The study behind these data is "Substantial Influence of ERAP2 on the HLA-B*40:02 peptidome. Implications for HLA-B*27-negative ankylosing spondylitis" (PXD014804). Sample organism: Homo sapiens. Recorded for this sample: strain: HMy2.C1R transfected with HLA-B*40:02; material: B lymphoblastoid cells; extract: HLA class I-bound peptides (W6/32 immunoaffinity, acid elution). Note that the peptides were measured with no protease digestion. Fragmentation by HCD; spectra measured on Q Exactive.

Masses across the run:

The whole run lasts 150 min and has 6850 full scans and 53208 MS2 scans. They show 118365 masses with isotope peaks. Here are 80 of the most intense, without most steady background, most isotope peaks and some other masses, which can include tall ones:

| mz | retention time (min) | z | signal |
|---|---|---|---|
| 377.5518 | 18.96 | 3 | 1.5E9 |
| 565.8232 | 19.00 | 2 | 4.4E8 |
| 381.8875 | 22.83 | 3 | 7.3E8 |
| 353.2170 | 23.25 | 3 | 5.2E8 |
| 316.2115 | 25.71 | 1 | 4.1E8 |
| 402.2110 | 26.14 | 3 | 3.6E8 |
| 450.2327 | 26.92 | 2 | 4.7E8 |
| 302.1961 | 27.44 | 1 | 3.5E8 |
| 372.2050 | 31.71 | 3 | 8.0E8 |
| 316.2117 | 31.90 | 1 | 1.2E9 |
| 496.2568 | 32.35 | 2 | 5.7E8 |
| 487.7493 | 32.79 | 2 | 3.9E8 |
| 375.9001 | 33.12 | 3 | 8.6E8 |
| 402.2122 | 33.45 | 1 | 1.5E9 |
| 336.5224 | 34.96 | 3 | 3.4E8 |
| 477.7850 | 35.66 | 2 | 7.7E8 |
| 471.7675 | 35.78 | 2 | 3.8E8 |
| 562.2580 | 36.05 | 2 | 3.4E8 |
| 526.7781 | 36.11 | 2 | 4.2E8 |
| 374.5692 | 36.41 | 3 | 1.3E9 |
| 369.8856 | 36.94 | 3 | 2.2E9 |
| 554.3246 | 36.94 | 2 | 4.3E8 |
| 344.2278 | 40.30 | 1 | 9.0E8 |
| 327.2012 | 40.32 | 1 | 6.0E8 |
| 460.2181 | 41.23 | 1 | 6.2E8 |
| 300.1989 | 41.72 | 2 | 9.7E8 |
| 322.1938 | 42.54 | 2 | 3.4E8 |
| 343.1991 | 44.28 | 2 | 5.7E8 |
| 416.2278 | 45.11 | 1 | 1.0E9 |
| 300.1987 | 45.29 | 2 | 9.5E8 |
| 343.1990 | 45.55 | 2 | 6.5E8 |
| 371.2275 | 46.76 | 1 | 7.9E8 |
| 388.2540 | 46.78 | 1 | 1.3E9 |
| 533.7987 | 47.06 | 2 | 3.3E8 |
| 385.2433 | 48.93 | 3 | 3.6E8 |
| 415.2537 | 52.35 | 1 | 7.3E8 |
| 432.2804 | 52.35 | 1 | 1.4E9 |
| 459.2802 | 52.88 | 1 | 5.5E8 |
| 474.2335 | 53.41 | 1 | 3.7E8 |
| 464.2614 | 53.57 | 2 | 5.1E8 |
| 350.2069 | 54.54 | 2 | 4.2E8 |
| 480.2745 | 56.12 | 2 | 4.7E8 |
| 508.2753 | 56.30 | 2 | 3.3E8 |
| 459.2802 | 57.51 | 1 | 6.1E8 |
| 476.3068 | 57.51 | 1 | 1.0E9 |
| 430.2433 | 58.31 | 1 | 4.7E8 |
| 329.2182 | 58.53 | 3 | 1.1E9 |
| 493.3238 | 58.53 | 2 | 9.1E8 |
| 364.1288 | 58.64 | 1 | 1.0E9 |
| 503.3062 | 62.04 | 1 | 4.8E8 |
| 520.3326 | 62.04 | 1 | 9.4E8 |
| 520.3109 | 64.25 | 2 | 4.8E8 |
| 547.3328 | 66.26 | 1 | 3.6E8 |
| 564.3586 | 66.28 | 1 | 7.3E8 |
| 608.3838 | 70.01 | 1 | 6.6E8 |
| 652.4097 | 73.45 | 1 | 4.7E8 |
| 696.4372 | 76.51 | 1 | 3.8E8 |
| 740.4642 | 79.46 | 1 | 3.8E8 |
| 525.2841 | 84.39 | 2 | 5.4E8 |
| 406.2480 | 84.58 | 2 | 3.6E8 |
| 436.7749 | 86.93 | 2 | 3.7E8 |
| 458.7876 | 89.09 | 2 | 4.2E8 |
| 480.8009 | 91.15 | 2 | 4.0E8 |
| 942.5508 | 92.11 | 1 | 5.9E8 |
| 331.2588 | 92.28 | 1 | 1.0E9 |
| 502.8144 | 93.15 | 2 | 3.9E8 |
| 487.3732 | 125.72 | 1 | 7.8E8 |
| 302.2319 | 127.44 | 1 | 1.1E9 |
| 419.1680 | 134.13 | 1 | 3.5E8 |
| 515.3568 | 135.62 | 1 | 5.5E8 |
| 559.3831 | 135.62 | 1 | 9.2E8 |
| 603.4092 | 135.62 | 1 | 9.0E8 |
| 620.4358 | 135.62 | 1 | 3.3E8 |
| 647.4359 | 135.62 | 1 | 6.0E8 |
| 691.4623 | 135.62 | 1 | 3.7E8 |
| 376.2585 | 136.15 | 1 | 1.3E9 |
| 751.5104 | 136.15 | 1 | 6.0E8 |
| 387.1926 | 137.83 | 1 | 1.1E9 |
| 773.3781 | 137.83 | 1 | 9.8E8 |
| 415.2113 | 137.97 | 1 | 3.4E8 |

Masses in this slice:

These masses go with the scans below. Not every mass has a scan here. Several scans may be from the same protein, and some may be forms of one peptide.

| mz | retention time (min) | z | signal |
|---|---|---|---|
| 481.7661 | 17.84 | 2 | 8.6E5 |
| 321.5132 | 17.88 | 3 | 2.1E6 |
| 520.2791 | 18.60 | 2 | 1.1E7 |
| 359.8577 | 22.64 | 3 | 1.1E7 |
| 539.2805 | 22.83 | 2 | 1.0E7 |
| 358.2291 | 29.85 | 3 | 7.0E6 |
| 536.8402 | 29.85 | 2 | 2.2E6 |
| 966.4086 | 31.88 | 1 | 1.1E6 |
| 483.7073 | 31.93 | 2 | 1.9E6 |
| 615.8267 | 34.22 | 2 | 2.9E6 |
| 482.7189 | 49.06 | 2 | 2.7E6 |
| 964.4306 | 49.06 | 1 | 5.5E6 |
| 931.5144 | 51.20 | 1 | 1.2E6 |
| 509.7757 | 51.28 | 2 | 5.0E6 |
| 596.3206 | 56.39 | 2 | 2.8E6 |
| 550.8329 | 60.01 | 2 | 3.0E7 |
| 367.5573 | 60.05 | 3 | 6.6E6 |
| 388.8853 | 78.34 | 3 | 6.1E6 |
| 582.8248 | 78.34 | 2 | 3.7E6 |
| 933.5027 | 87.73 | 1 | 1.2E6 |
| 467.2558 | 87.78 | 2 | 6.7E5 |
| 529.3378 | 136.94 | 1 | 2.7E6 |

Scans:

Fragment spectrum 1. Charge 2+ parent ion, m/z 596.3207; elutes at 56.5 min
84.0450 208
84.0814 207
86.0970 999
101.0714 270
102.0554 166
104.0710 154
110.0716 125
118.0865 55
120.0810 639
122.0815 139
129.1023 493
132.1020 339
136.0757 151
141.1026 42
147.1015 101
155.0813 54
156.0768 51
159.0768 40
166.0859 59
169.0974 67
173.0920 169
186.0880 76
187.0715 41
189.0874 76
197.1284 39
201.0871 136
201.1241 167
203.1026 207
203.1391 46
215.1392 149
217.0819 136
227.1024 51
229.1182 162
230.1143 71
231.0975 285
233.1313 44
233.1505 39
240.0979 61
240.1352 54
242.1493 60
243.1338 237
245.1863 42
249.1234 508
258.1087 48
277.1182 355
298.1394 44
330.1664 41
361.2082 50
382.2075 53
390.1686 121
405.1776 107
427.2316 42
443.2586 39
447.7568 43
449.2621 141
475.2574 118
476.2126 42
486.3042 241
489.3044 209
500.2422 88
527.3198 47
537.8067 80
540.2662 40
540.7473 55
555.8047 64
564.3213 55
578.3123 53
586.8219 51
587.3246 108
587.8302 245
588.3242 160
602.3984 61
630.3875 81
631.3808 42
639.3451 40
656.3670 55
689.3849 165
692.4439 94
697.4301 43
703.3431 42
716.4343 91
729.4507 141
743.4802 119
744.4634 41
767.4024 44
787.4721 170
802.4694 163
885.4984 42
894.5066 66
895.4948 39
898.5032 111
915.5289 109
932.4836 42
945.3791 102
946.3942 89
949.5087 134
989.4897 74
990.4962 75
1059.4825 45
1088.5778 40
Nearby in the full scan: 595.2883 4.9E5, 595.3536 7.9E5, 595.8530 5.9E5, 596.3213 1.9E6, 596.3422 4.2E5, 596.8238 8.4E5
Fragment matches: y1 132.1020 | y3 361.2082 | y4 489.3044 | y6 716.4343 | y7 787.4721 | y8 915.5289 | b2 277.1182 | b3 405.1776 | b4 476.2126 | b6 703.3431 | b8 932.4836 | y2-H2O 242.1493 | y2-NH3 243.1338 | y8-NH3 898.5032 | y8-H2O++ 449.2621 | a2 249.1234 | precursor-H2O++ 587.3246 | int(QANI) 427.2316 | immonium E-H2O 84.0450 | immonium K-NH3 84.0814 | immonium L/I 86.0970 | immonium Q 101.0714 | immonium E 102.0554 | immonium F 120.0810
Sequence: FEQANIKTQL, very strong, 99%

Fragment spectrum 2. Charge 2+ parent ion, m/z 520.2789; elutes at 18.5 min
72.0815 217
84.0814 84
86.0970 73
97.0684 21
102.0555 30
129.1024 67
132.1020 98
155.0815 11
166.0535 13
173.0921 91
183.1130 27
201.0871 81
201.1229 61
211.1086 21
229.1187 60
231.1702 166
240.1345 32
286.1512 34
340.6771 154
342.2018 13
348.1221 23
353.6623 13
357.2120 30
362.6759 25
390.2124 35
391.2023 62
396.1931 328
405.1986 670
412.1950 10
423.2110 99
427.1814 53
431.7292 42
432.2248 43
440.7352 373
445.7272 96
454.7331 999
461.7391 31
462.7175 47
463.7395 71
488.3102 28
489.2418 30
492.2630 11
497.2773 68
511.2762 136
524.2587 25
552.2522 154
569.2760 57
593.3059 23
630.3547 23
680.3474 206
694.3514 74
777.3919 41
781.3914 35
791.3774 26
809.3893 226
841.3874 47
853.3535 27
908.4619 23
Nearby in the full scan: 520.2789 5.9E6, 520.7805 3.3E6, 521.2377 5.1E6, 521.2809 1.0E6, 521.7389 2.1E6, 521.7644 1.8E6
Fragment matches: y1 132.1020 | y2 231.1702 | y4 488.3102 | b2 286.1512 | b3 423.2110 | b4 552.2522 | b5 680.3474 | b5++ 340.6771 | b6 809.3893 | b6++ 405.1986 | b7 908.4619 | b7++ 454.7331 | y3-H2O 342.2018 | b6-H2O 791.3774 | b6-H2O++ 396.1931 | b7-H2O++ 445.7272 | a4 524.2587 | a6 781.3914 | precursor-H2O++ 511.2762 | int(EV-CO) 201.1229 | int(EV-H2O) 211.1086 | int(EV) 229.1187 | int(KEV) 357.2120 | immonium V 72.0815 | immonium K-NH3 84.0814 | immonium L/I 86.0970 | immonium E 102.0555
Sequence: REHEKEVL, very strong, 99%

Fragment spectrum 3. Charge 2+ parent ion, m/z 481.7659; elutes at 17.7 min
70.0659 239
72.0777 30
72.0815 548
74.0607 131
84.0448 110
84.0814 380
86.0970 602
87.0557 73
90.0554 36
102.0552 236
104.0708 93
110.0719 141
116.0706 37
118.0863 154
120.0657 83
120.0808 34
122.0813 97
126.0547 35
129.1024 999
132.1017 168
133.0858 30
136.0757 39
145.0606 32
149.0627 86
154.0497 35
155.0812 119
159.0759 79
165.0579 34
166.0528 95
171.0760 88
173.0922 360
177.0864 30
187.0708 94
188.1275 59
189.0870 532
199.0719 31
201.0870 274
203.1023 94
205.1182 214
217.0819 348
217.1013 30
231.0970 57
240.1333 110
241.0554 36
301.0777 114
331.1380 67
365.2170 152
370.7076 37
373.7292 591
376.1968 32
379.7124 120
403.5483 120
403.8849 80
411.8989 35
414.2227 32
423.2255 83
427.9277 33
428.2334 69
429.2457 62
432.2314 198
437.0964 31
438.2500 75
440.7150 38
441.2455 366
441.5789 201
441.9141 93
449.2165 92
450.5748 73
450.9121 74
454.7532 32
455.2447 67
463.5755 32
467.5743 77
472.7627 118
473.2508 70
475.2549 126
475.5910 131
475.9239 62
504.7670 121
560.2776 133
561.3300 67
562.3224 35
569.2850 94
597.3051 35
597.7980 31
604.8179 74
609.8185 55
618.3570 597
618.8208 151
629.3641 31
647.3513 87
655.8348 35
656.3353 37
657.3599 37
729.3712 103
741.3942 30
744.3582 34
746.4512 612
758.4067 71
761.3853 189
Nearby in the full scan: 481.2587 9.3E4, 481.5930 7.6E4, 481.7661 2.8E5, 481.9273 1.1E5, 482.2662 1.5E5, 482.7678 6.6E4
Fragment matches: y1 118.0863 | y2 205.1182 | y5 561.3300 | y6 618.3570 | y7 746.4512 | y7++ 373.7292 | y8++ 438.2500 | b2 217.0819 | b7++ 379.7124 | b8++ 423.2255 | y7-NH3++ 365.2170 | y8-H2O++ 429.2457 | b2-H2O 199.0719 | b7-NH3 741.3942 | b7-H2O++ 370.7076 | b8-H2O++ 414.2227 | a2 189.0870 | precursor-H2O++ 472.7627 | precursor-NH3++ 473.2508 | immonium V 72.0815 | immonium T 74.0607 | immonium E-H2O 84.0448 | immonium K-NH3 84.0814 | immonium E 102.0552
Sequence: SEKGRVTSV, very strong, 99%

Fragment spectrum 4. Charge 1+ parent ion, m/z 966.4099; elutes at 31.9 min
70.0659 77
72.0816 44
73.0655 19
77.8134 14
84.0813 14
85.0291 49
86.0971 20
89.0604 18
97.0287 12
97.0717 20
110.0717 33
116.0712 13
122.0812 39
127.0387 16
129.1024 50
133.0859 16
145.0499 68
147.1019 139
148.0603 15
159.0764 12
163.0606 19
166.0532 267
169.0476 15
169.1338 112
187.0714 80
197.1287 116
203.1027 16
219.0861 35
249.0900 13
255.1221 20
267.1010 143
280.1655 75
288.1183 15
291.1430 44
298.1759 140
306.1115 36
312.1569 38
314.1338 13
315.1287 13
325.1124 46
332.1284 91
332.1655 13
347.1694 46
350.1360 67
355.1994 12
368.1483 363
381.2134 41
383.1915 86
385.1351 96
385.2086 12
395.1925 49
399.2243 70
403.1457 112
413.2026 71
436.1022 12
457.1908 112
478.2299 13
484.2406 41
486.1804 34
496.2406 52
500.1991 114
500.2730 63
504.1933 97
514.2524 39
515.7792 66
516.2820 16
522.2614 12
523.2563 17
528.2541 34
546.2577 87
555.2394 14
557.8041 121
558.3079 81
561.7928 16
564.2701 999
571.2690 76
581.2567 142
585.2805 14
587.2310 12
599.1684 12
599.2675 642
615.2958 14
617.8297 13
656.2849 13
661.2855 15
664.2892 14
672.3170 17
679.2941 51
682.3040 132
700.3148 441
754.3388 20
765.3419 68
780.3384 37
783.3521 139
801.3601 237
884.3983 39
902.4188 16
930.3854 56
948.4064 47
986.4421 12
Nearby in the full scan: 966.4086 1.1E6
Fragment matches: y1 166.0532 | y2 267.1010 | y3 368.1483 | y5 564.2701 | y6 679.2941 | y7 780.3384 | b2 187.0714 | b3 288.1183 | b4 403.1457 | b5 500.1991 | b6 599.2675 | b7 700.3148 | b8 801.3601 | y2-CH4SO 203.1027 | y2-H2O 249.0900 | y3-H2O 350.1360 | y5-CH4SO 500.2730 | y5-H2O 546.2577 | y6-CH4SO 615.2958 | y6-H2O 661.2855 | b4-H2O 385.1351 | b6-H2O 581.2567 | b7-H2O 682.3040 | b8-H2O 783.3521 | a2 159.0764 | a6 571.2690 | a7 672.3170 | precursor-H2O 948.4064 | int(PV-CO) 169.1338 | int(PV) 197.1287 | int(PVT-H2O) 280.1655 | int(PVT) 298.1759 | int(DPV) 312.1569 | int(TDP) 314.1338 | int(PVTT) 399.2243 | int(TDPV) 413.2026 | immonium P 70.0659 | immonium V 72.0816
Sequence: GETDPVTTM(+15.99), very strong, 99%

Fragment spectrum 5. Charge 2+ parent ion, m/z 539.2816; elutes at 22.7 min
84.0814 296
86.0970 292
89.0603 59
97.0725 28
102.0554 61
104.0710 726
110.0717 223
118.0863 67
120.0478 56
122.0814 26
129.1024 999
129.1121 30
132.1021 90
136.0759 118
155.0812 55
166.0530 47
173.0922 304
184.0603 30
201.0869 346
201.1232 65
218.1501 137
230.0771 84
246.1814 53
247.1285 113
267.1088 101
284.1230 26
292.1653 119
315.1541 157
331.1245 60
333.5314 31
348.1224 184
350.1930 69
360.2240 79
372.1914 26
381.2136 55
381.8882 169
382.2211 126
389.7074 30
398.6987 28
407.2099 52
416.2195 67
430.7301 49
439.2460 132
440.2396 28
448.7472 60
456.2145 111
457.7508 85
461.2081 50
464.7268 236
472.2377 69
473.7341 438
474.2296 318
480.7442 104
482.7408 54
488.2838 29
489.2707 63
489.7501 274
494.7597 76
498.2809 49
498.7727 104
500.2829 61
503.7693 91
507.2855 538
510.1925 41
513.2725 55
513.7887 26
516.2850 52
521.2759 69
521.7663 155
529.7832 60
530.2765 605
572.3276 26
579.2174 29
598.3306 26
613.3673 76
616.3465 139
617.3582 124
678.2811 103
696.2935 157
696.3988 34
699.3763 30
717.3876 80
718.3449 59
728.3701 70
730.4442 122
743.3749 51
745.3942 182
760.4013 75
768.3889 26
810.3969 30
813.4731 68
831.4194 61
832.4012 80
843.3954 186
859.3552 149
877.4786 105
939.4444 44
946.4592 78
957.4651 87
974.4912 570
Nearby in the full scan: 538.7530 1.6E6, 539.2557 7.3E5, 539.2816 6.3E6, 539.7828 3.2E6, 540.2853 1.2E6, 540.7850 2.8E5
Fragment matches: y1 118.0863 | y2 246.1814 | y3 360.2240 | y4 489.2707 | y5 617.3582 | y6 730.4442 | y7 877.4786 | y7++ 439.2460 | y8++ 503.7693 | b2 201.0869 | b3 348.1224 | b4 461.2081 | b6 718.3449 | b7 832.4012 | b8++ 480.7442 | y4-NH3 472.2377 | y7-NH3++ 430.7301 | y8-H2O++ 494.7597 | b3-CH4SO 284.1230 | b7-CH4SO 768.3889 | a2 173.0922 | precursor-CH4SO++ 507.2855 | precursor-H2O++ 530.2765 | int(KENK) 500.2829 | immonium K-NH3 84.0814 | immonium L/I 86.0970 | immonium E 102.0554
Sequence: AEM(+15.99)LKENKV, strong, 90%
Probable co-eluting peptide: HENESVYKA (2+, m/z 538.75): y2 218.1501 | b2 267.1088 | y3 381.2136 | b4 510.1925 | b6 696.2935 | y7 810.3969 | b7 859.3552 | y8 939.4444

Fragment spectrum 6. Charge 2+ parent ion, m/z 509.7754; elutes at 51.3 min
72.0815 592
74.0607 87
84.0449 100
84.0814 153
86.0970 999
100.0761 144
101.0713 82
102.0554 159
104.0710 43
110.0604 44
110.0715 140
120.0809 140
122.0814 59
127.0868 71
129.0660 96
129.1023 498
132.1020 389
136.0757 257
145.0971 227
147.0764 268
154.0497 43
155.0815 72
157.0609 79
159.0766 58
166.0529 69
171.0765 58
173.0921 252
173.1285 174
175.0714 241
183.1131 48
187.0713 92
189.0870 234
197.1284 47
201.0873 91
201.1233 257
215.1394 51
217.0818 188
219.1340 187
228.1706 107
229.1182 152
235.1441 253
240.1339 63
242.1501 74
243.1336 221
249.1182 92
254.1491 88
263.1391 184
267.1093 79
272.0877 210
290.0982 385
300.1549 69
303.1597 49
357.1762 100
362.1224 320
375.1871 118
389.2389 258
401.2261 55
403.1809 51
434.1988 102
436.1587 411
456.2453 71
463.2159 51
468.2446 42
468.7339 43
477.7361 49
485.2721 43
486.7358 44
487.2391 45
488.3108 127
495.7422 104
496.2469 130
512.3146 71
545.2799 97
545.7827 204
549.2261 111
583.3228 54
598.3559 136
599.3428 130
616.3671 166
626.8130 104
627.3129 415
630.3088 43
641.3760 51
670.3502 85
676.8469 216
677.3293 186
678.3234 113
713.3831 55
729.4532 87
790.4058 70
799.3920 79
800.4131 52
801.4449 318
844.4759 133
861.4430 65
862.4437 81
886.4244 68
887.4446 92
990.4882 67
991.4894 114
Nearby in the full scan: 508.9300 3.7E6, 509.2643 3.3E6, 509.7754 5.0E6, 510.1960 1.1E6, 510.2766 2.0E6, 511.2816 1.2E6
Fragment matches: y1 132.1020 | y3 389.2389 | y4 488.3108 | y5 616.3671 | y6 729.4532 | y7 844.4759 | b2 175.0714 | b3 290.0982 | b4 403.1809 | b6 630.3088 | b8 887.4446 | y2-H2O 243.1336 | y5-H2O 598.3559 | y5-NH3 599.3428 | b2-H2O 157.0609 | b3-H2O 272.0877 | a2 147.0764 | a4 375.1871 | int(DIQ) 357.1762 | int(DIQV) 456.2453 | int(QVKE) 485.2721 | immonium V 72.0815 | immonium E-H2O 84.0449 | immonium K-NH3 84.0814 | immonium L/I 86.0970 | immonium Q 101.0713 | immonium E 102.0554
Sequence: SSDIQVKEL, very strong, 98%

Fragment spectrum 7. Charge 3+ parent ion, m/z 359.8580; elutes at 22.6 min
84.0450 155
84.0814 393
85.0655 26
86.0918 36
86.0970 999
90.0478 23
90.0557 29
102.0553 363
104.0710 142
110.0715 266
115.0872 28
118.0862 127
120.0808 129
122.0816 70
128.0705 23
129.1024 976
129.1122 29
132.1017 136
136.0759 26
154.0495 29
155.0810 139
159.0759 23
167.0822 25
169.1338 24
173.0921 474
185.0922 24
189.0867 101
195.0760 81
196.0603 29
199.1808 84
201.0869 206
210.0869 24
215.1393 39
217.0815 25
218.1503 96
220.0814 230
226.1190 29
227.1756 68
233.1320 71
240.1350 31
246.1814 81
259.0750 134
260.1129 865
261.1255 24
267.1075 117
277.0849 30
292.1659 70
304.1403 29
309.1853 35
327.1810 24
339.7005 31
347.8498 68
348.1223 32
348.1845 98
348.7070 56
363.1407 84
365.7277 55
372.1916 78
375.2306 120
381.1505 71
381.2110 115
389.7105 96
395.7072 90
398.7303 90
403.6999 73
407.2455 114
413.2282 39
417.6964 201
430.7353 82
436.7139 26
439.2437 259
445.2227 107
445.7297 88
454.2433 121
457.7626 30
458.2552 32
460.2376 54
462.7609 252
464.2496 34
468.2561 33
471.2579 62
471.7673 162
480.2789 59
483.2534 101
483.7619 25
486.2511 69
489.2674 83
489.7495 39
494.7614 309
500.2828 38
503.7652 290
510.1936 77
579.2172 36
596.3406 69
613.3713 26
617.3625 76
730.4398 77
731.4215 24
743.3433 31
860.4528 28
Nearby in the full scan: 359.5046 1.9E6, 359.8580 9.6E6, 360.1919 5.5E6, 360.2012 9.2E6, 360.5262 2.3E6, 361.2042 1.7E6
The same neutral mass as scan 5, at another charge and at about the same time. Shared peaks include scan 5's b3, y1, y2, y4, y5, y6, y7++ and y8++.
Fragment matches: y1 118.0862 | y2 246.1814 | y4 489.2674 | y5 617.3625 | y5++ 309.1853 | y6 730.4398 | y6++ 365.7277 | y7++ 439.2437 | y8++ 503.7652 | b2 201.0869 | b3 348.1223 | y4-H2O 471.2579 | y7-NH3 860.4528 | y7-CH4SO++ 407.2455 | y7-NH3++ 430.7353 | y8-CH4SO++ 471.7673 | y8-H2O++ 494.7614 | a2 173.0921 | int(KENK) 500.2828 | immonium E-H2O 84.0450 | immonium K-NH3 84.0814 | immonium L/I 86.0970 | immonium E 102.0553
Sequence: AEM(+15.99)LKENKV, very strong, 99%

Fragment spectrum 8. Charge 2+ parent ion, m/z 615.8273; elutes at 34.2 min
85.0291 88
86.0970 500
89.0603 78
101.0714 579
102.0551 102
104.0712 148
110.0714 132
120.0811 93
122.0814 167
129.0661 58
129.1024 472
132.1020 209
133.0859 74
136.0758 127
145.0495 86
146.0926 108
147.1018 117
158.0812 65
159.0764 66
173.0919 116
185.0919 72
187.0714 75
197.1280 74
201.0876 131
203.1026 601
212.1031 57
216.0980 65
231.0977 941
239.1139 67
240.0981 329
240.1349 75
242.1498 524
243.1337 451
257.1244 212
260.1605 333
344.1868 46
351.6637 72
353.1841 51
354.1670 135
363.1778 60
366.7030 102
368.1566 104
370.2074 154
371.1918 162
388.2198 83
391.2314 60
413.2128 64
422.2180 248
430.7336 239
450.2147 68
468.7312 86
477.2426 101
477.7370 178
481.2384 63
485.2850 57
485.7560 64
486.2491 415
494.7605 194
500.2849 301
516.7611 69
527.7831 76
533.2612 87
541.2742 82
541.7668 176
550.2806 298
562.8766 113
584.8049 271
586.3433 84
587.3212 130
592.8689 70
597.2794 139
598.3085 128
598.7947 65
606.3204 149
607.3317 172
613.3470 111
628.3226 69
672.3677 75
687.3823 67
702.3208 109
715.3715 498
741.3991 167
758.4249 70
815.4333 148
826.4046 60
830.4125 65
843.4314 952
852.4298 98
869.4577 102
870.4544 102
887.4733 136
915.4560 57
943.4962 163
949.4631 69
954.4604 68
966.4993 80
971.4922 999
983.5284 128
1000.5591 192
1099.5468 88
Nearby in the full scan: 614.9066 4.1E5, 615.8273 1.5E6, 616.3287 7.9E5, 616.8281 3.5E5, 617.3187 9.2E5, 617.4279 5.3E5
Fragment matches: y1 132.1020 | y2 260.1605 | y3 388.2198 | y7 887.4733 | y8 1000.5591 | b2 231.0977 | b3 344.1868 | b4 500.2849 | b5 587.3212 | b6 715.3715 | b7 843.4314 | b7++ 422.2180 | b8 971.4922 | b8++ 486.2491 | b9 1099.5468 | b9++ 550.2806 | y2-H2O 242.1498 | y2-NH3 243.1337 | y3-H2O 370.2074 | y3-NH3 371.1918 | y7-H2O 869.4577 | y7-NH3 870.4544 | y8-NH3 983.5284 | b7-NH3 826.4046 | b7-H2O++ 413.2128 | b8-NH3 954.4604 | b8-H2O++ 477.2426 | b8-NH3++ 477.7370 | b9-H2O++ 541.2742 | b9-NH3++ 541.7668 | a2 203.1026 | a6 687.3823 | a7 815.4333 | a8 943.4962 | int(SQ) 216.0980 | int(QQ) 257.1244 | int(IRSQ) 485.2850 | immonium L/I 86.0970 | immonium Q 101.0714 | immonium E 102.0551
Sequence: TEIRSQQQQL, very strong, 99%

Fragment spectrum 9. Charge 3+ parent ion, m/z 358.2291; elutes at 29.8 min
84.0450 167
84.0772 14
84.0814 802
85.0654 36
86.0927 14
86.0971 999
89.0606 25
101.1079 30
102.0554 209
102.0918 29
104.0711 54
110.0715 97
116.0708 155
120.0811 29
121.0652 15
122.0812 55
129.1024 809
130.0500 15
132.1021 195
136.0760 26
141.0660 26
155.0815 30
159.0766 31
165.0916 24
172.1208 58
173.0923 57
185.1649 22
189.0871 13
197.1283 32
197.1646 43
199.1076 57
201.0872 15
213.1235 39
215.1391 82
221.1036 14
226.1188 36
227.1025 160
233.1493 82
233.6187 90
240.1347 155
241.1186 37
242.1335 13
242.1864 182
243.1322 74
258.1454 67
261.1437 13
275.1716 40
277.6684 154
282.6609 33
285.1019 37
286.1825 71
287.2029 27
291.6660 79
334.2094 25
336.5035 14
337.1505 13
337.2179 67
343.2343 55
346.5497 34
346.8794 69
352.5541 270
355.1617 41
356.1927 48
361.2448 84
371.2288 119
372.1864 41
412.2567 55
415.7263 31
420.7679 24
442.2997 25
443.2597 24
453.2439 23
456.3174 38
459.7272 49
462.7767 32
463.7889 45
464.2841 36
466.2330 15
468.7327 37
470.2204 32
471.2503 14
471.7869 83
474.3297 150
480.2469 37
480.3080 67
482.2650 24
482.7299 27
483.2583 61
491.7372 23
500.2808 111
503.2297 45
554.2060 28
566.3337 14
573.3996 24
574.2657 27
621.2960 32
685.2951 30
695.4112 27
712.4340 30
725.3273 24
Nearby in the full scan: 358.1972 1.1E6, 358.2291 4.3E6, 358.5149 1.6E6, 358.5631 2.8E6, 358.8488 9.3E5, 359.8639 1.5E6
Fragment matches: y1 132.1021 | y2 233.1493 | y3 361.2448 | y4 474.3297 | y5 573.3996 | y5++ 287.2029 | b2 258.1454 | b3 372.1864 | b4 500.2808 | b6 712.4340 | b7++ 420.7679 | y2-H2O 215.1391 | y3-H2O 343.2343 | y3-H2O++ 172.1208 | y4-H2O 456.3174 | y8-H2O++ 463.7889 | y8-NH3++ 464.2841 | b2-H2O 240.1347 | b2-NH3 241.1186 | b3-NH3 355.1617 | b4-H2O 482.2650 | b4-NH3 483.2583 | b4-NH3++ 242.1335 | b5-NH3++ 291.6660 | b6-NH3 695.4112 | b7-NH3++ 412.2567 | b8-NH3++ 462.7767 | a1 101.1079 | precursor-NH3+++ 352.5541 | int(VLKT) 442.2997 | immonium E-H2O 84.0450 | immonium K-NH3 84.0814 | immonium L/I 86.0971 | immonium E 102.0554
Sequence: KENKVLKTL, very strong, 99%

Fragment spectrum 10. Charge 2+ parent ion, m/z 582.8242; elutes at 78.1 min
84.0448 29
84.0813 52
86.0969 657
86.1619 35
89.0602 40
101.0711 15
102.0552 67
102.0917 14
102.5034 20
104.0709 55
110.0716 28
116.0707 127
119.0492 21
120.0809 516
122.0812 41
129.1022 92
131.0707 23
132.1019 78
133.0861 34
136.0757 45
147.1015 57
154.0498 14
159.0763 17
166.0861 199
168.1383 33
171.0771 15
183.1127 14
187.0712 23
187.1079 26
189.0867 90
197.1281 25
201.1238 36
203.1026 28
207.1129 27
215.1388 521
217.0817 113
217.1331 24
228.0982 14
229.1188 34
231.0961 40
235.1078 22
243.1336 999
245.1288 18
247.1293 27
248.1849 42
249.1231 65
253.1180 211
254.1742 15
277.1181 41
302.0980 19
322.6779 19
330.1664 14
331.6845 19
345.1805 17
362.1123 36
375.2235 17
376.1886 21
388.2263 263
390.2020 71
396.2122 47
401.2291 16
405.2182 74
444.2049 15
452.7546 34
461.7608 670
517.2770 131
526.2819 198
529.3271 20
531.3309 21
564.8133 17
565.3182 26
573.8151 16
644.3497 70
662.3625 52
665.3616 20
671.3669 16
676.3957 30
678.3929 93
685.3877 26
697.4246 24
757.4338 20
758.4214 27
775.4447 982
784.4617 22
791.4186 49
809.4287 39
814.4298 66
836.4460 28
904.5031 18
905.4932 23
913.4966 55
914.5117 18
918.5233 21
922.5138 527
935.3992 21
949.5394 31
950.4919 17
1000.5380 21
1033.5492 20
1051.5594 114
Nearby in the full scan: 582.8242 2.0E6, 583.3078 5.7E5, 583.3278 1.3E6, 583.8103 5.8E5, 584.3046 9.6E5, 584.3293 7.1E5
Fragment matches: y1 132.1019 | y2 247.1293 | y3 375.2235 | y5 678.3929 | y6 775.4447 | y6++ 388.2263 | y7 922.5138 | y7++ 461.7608 | y8 1051.5594 | y8++ 526.2819 | b2 243.1336 | b3 390.2020 | b7 918.5233 | b8 1033.5492 | b8++ 517.2770 | y2-H2O 229.1188 | y6-H2O 757.4338 | y6-NH3 758.4214 | y7-H2O 904.5031 | y7-NH3 905.4932 | y7-H2O++ 452.7546 | a2 215.1388 | precursor-H2O++ 573.8151 | int(FP-CO) 217.1331 | int(FP) 245.1288 | int(EF-CO) 249.1231 | int(EF) 277.1181 | int(PFR) 401.2291 | int(PFRK) 529.3271 | int(PFRKD) 644.3497 | immonium E-H2O 84.0448 | immonium K-NH3 84.0813 | immonium L/I 86.0969 | immonium E 102.0552 | immonium F 120.0809
Sequence: LEFPFRKDL, very strong, 99%

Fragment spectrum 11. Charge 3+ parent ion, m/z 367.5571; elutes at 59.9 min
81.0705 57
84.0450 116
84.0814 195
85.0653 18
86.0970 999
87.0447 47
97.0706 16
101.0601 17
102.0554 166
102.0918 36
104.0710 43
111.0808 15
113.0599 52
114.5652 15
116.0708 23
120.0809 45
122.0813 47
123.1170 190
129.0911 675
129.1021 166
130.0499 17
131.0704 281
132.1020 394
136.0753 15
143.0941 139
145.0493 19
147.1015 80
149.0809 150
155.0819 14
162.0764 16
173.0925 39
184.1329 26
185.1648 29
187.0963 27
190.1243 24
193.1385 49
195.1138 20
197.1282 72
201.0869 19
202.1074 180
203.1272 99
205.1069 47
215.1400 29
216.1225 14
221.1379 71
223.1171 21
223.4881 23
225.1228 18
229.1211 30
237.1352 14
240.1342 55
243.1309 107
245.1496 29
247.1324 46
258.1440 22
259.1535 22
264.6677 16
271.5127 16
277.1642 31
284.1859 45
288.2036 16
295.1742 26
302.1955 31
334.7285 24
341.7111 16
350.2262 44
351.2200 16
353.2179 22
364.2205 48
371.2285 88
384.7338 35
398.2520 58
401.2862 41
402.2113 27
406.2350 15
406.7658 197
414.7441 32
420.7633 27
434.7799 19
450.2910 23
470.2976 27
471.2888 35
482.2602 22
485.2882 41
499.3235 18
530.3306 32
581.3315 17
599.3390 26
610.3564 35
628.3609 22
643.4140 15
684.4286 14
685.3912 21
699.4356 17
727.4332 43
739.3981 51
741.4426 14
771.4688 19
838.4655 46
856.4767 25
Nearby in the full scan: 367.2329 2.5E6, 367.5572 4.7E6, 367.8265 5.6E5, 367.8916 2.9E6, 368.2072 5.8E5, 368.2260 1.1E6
Fragment matches: y1 132.1020 | b2 258.1440 | b3 371.2285 | b4 499.3235 | b5 628.3609 | b6 727.4332 | b6++ 364.2205 | b7++ 420.7633 | b8++ 485.2882 | y2-H2O 243.1309 | b2-H2O 240.1342 | b3-H2O 353.2179 | b5-H2O 610.3564 | a6 699.4356 | int(IKEV) 470.2976 | immonium E-H2O 84.0450 | immonium K-NH3 84.0814 | immonium L/I 86.0970 | immonium E 102.0554
Sequence: KEIKEVIEL, very strong, 99%

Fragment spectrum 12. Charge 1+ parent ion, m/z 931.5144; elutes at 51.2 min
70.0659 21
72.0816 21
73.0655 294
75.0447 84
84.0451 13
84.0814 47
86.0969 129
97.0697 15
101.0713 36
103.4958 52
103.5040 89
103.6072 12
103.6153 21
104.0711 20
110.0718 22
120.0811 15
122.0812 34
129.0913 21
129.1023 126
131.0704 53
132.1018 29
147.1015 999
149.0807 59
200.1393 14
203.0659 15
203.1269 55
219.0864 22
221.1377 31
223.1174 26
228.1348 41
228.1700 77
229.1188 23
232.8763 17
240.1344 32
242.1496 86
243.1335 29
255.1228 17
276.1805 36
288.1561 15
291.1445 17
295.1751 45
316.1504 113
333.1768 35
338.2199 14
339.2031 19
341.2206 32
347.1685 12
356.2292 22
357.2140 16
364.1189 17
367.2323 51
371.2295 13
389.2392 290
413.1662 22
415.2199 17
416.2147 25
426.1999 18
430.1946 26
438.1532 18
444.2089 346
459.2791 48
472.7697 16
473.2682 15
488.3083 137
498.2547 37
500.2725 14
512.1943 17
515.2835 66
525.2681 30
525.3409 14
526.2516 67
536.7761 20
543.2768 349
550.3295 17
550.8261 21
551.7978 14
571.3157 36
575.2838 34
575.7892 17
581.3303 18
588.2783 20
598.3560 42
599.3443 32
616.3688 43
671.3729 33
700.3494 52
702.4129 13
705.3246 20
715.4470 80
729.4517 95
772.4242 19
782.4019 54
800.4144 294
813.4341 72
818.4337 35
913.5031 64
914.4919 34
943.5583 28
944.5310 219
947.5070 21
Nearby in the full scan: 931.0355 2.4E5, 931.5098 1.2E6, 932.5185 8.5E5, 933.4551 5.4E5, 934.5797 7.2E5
Compared with scan 6, this peptide measures about 87.03 Da lighter. Recurring here: that scan's y1, y3, y4, y5 and y6. Shifted by that mass: scan 6's b3 to 203.0659 (b2 here), b4 to 316.1504 (b3 here), b6 to 543.2768 (b5 here), b8 to 800.4144 (b7 here).
Fragment matches: y1 132.1018 | y3 389.2392 | y4 488.3083 | y5 616.3688 | y6 729.4517 | b2 203.0659 | b3 316.1504 | b4 444.2089 | b5 543.2768 | b6 671.3729 | b7 800.4144 | y2-H2O 243.1335 | y3-H2O 371.2295 | y5-H2O 598.3560 | y5-NH3 599.3443 | b4-H2O 426.1999 | b5-H2O 525.2681 | b5-NH3 526.2516 | b7-H2O 782.4019 | a3 288.1561 | a4 416.2147 | a5 515.2835 | a7 772.4242 | precursor-H2O 913.5031 | int(VKE-H2O) 339.2031 | int(IQV) 341.2206 | int(QVK) 356.2292 | int(VKE) 357.2140 | immonium V 72.0816 | immonium E-H2O 84.0451 | immonium K-NH3 84.0814 | immonium L/I 86.0969 | immonium Q 101.0713
Sequence: SDIQVKEL, very strong, 99%

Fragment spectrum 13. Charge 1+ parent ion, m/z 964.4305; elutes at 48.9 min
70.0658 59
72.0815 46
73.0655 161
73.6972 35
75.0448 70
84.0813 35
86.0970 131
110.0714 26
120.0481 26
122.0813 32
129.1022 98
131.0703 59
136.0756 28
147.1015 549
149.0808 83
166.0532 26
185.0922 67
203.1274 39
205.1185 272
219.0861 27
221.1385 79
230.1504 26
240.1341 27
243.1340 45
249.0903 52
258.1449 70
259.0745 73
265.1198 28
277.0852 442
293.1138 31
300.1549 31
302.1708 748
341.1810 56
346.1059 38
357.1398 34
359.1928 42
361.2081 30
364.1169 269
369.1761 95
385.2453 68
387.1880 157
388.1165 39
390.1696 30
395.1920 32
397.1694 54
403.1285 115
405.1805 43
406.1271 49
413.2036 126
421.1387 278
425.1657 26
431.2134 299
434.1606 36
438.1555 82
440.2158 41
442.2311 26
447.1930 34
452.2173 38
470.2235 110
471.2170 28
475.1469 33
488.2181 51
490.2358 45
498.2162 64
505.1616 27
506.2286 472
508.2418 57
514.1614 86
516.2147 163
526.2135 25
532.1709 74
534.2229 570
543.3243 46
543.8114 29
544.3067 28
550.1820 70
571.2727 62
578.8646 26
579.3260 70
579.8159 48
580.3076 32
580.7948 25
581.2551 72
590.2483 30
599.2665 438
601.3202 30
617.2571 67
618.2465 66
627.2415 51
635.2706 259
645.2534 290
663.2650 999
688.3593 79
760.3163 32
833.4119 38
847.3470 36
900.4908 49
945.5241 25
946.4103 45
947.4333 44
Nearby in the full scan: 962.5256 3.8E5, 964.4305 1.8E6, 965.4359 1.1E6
Fragment matches: y2 205.1185 | y3 302.1708 | y4 431.2134 | y6 601.3202 | b2 277.0852 | b3 364.1169 | b4 421.1387 | b5 534.2229 | b6 663.2650 | b7 760.3163 | b8 847.3470 | y4-H2O 413.2036 | b4-CH4SO 357.1398 | b4-H2O 403.1285 | b5-CH4SO 470.2235 | b5-H2O 516.2147 | b6-CH4SO 599.2665 | b6-H2O 645.2534 | a1 120.0481 | a2 249.0903 | a5 506.2286 | a6 635.2706 | precursor-H2O 946.4103 | int(PS) 185.0922 | int(SGI-H2O) 240.1341 | int(IE) 243.1340 | int(SGI) 258.1449 | int(GIE) 300.1549 | int(ESGI) 387.1880 | immonium P 70.0658 | immonium V 72.0815 | immonium L/I 86.0970
Sequence: M(+15.99)ESGIEPSV, very strong, 99%

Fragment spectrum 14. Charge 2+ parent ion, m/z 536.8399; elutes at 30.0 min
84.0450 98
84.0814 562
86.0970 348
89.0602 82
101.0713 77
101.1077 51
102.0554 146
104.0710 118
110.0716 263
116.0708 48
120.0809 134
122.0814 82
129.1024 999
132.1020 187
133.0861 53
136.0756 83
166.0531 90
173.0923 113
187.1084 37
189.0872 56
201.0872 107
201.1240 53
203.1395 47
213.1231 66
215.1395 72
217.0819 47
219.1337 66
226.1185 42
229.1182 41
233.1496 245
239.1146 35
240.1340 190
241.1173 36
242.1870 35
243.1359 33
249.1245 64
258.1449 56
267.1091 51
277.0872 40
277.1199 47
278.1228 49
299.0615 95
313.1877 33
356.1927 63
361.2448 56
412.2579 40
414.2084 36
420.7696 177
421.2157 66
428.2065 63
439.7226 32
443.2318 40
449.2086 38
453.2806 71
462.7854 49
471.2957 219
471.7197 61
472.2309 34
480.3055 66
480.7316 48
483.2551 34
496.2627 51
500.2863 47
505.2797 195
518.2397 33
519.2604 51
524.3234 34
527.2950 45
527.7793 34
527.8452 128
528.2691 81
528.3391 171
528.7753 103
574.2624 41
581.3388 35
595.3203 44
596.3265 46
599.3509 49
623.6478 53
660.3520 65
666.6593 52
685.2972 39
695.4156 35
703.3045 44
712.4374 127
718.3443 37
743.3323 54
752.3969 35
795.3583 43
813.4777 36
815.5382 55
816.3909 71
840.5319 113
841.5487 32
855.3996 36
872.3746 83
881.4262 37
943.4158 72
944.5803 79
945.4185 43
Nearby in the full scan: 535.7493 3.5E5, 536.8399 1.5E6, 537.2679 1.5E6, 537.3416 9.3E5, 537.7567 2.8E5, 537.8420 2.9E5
Same neutral mass as scan 9, in a different charge state and at about the same time. The peaks in common include that scan's b2, b4, b6, b7++, y1, y2 and y3.
Fragment matches: y1 132.1020 | y2 233.1496 | y3 361.2448 | y7 815.5382 | y8 944.5803 | b2 258.1449 | b4 500.2863 | b5 599.3509 | b6 712.4374 | b7 840.5319 | b7++ 420.7696 | b8++ 471.2957 | y2-H2O 215.1395 | b2-H2O 240.1340 | b2-NH3 241.1173 | b4-NH3 483.2551 | b5-H2O 581.3388 | b6-NH3 695.4156 | b7-NH3++ 412.2579 | b8-NH3++ 462.7854 | a1 101.1077 | immonium E-H2O 84.0450 | immonium K-NH3 84.0814 | immonium L/I 86.0970 | immonium E 102.0554
Sequence: KENKVLKTL, very strong, 99%
Probable co-eluting peptide: KEIEAM(+15.99)HSL (2+, m/z 537.27): y2 219.1337 | y3 356.1927 | y5 574.2624 | y6 703.3045 | b6 718.3443 | y7 816.3909 | b7 855.3996

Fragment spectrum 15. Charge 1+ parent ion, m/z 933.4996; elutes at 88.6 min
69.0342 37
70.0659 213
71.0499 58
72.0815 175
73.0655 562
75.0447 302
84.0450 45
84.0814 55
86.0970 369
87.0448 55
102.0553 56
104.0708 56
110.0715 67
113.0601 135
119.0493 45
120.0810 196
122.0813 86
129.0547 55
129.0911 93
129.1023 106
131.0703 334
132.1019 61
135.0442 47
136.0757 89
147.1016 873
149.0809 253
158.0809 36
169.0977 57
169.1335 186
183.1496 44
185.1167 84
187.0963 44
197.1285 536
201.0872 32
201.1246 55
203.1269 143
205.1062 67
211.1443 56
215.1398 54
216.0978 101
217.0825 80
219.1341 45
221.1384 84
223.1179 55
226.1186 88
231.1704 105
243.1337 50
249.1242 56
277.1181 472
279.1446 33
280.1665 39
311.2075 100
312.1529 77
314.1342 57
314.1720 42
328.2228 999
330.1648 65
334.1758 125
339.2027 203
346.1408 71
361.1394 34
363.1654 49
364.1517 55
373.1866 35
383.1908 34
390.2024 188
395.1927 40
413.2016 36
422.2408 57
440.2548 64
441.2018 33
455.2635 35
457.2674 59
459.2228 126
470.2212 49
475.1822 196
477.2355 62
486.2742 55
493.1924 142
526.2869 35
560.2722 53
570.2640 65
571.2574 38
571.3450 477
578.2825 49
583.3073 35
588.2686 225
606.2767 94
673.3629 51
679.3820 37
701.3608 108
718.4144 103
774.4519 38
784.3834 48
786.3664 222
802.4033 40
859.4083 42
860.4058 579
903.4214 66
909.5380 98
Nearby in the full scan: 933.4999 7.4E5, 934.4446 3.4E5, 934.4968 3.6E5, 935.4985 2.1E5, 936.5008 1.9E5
Fragment matches: y1 132.1019 | y2 231.1704 | y3 328.2228 | y4 457.2674 | b2 277.1181 | b3 390.2024 | b4 477.2355 | b5 606.2767 | b7 802.4033 | y5-H2O 526.2869 | b4-H2O 459.2228 | b5-H2O 588.2686 | b7-H2O 784.3834 | a2 249.1242 | a5 578.2825 | int(EIS-H2O) 312.1529 | int(SEP) 314.1342 | int(EIS) 330.1648 | int(SEPV) 413.2016 | immonium P 70.0659 | immonium V 72.0815 | immonium E-H2O 84.0450 | immonium L/I 86.0970 | immonium E 102.0553 | immonium F 120.0810
Sequence: FEISEPVI, strong, 90%

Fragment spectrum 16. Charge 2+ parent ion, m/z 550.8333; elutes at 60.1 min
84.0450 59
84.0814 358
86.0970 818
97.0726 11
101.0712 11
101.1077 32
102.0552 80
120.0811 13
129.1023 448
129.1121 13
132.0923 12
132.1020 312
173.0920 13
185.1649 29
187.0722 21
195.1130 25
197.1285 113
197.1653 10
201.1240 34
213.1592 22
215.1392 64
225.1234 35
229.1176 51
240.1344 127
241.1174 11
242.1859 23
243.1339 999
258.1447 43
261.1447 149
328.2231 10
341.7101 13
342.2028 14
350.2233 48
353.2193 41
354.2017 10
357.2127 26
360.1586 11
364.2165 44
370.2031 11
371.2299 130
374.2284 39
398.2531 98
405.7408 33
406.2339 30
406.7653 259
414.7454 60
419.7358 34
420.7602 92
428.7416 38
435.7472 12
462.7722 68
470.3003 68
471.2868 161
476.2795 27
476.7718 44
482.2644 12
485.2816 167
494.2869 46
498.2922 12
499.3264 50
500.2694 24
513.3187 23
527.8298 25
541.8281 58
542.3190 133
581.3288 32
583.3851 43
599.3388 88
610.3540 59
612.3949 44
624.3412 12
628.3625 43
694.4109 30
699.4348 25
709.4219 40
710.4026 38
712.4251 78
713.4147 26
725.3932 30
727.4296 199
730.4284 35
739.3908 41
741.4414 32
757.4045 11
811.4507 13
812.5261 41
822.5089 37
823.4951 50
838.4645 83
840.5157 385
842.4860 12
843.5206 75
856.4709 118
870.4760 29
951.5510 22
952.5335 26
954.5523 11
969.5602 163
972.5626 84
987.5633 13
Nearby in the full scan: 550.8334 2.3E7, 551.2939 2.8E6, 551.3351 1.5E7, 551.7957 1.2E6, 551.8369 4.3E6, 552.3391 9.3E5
Same neutral mass as scan 11, at another charge and at about the same time. The peaks in common include scan 11's b3, b4, b5, b6, b6++, b7++, b8++ and y1.
Fragment matches: y1 132.1020 | y2 261.1447 | y3 374.2284 | y6 730.4284 | y7 843.5206 | y8 972.5626 | b2 258.1447 | b3 371.2299 | b4 499.3264 | b5 628.3625 | b6 727.4296 | b6++ 364.2165 | b7 840.5157 | b7++ 420.7602 | b8 969.5602 | b8++ 485.2816 | y2-H2O 243.1339 | y6-H2O 712.4251 | y6-NH3 713.4147 | y6-NH3++ 357.2127 | y8-H2O 954.5523 | b2-H2O 240.1344 | b2-NH3 241.1174 | b3-H2O 353.2193 | b3-NH3 354.2017 | b5-H2O 610.3540 | b6-H2O 709.4219 | b6-NH3 710.4026 | b7-H2O 822.5089 | b7-NH3 823.4951 | b8-H2O 951.5510 | b8-NH3 952.5335 | b8-H2O++ 476.2795 | b8-NH3++ 476.7718 | a1 101.1077 | a6 699.4348 | a7 812.5261 | precursor-H2O++ 541.8281 | precursor-NH3++ 542.3190 | int(VI-CO) 185.1649 | int(EV-CO) 201.1240 | int(VI) 213.1592 | int(EV) 229.1176 | int(IK) 242.1859 | int(EVI) 342.2028 | int(IKEV) 470.3003 | int(EIKE) 500.2694 | immonium E-H2O 84.0450 | immonium K-NH3 84.0814 | immonium L/I 86.0970 | immonium E 102.0552
Sequence: KEIKEVIEL, very strong, 99%

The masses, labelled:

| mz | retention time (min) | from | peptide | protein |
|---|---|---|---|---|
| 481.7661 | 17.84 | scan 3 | SEKGRVTSV | LRIF1 |
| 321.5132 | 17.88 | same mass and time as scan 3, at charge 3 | SEKGRVTSV | LRIF1 |
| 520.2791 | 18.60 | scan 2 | REHEKEVL | STMN1 |
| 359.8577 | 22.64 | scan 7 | AEM(+15.99)LKENKV | TMOD1 |
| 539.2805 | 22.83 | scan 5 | AEM(+15.99)LKENKV | TMOD1 |
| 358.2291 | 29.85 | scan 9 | KENKVLKTL | TMOD1 |
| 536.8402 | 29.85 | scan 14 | KENKVLKTL | TMOD1 |
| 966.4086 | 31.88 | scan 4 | GETDPVTTM(+15.99) | HAGH |
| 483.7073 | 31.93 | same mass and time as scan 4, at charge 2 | GETDPVTTM(+15.99) | HAGH |
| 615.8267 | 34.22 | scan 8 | TEIRSQQQQL | NUP54 |
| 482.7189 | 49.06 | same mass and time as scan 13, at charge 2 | M(+15.99)ESGIEPSV | GID8 |
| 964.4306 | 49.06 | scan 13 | M(+15.99)ESGIEPSV | GID8 |
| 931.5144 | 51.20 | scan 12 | SDIQVKEL | STMN1 |
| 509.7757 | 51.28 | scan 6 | SSDIQVKEL | STMN1 |
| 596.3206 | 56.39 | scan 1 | FEQANIKTQL | NUP54 |
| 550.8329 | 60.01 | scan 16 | KEIKEVIEL | PSMC5 |
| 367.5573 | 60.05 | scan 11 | KEIKEVIEL | PSMC5 |
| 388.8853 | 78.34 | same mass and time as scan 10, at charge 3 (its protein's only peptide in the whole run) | LEFPFRKDL | RNGTT (rests on one peptide) |
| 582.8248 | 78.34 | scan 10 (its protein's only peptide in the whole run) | LEFPFRKDL | RNGTT (rests on one peptide) |
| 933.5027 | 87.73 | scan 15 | FEISEPVI | NSMCE4A |
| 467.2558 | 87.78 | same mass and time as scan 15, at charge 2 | FEISEPVI | NSMCE4A |
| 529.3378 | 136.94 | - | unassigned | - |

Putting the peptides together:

- Scans 1 and 8: 2 peptides of Nucleoporin p54 (NUP54, Q7Z3B4). These scans cover residues 200-209 and 265-274 of its 507 residues.
- Scans 2, 6 and 12: 3 peptides of Stathmin (STMN1, P16949). These scans cover residues 3-11 and 76-83 of its 149 residues.
- Scans 5, 7, 9 and 14: 2 peptides of Tropomodulin-1 (TMOD1, P28289). These scans cover residues 245-257 of its 359 residues.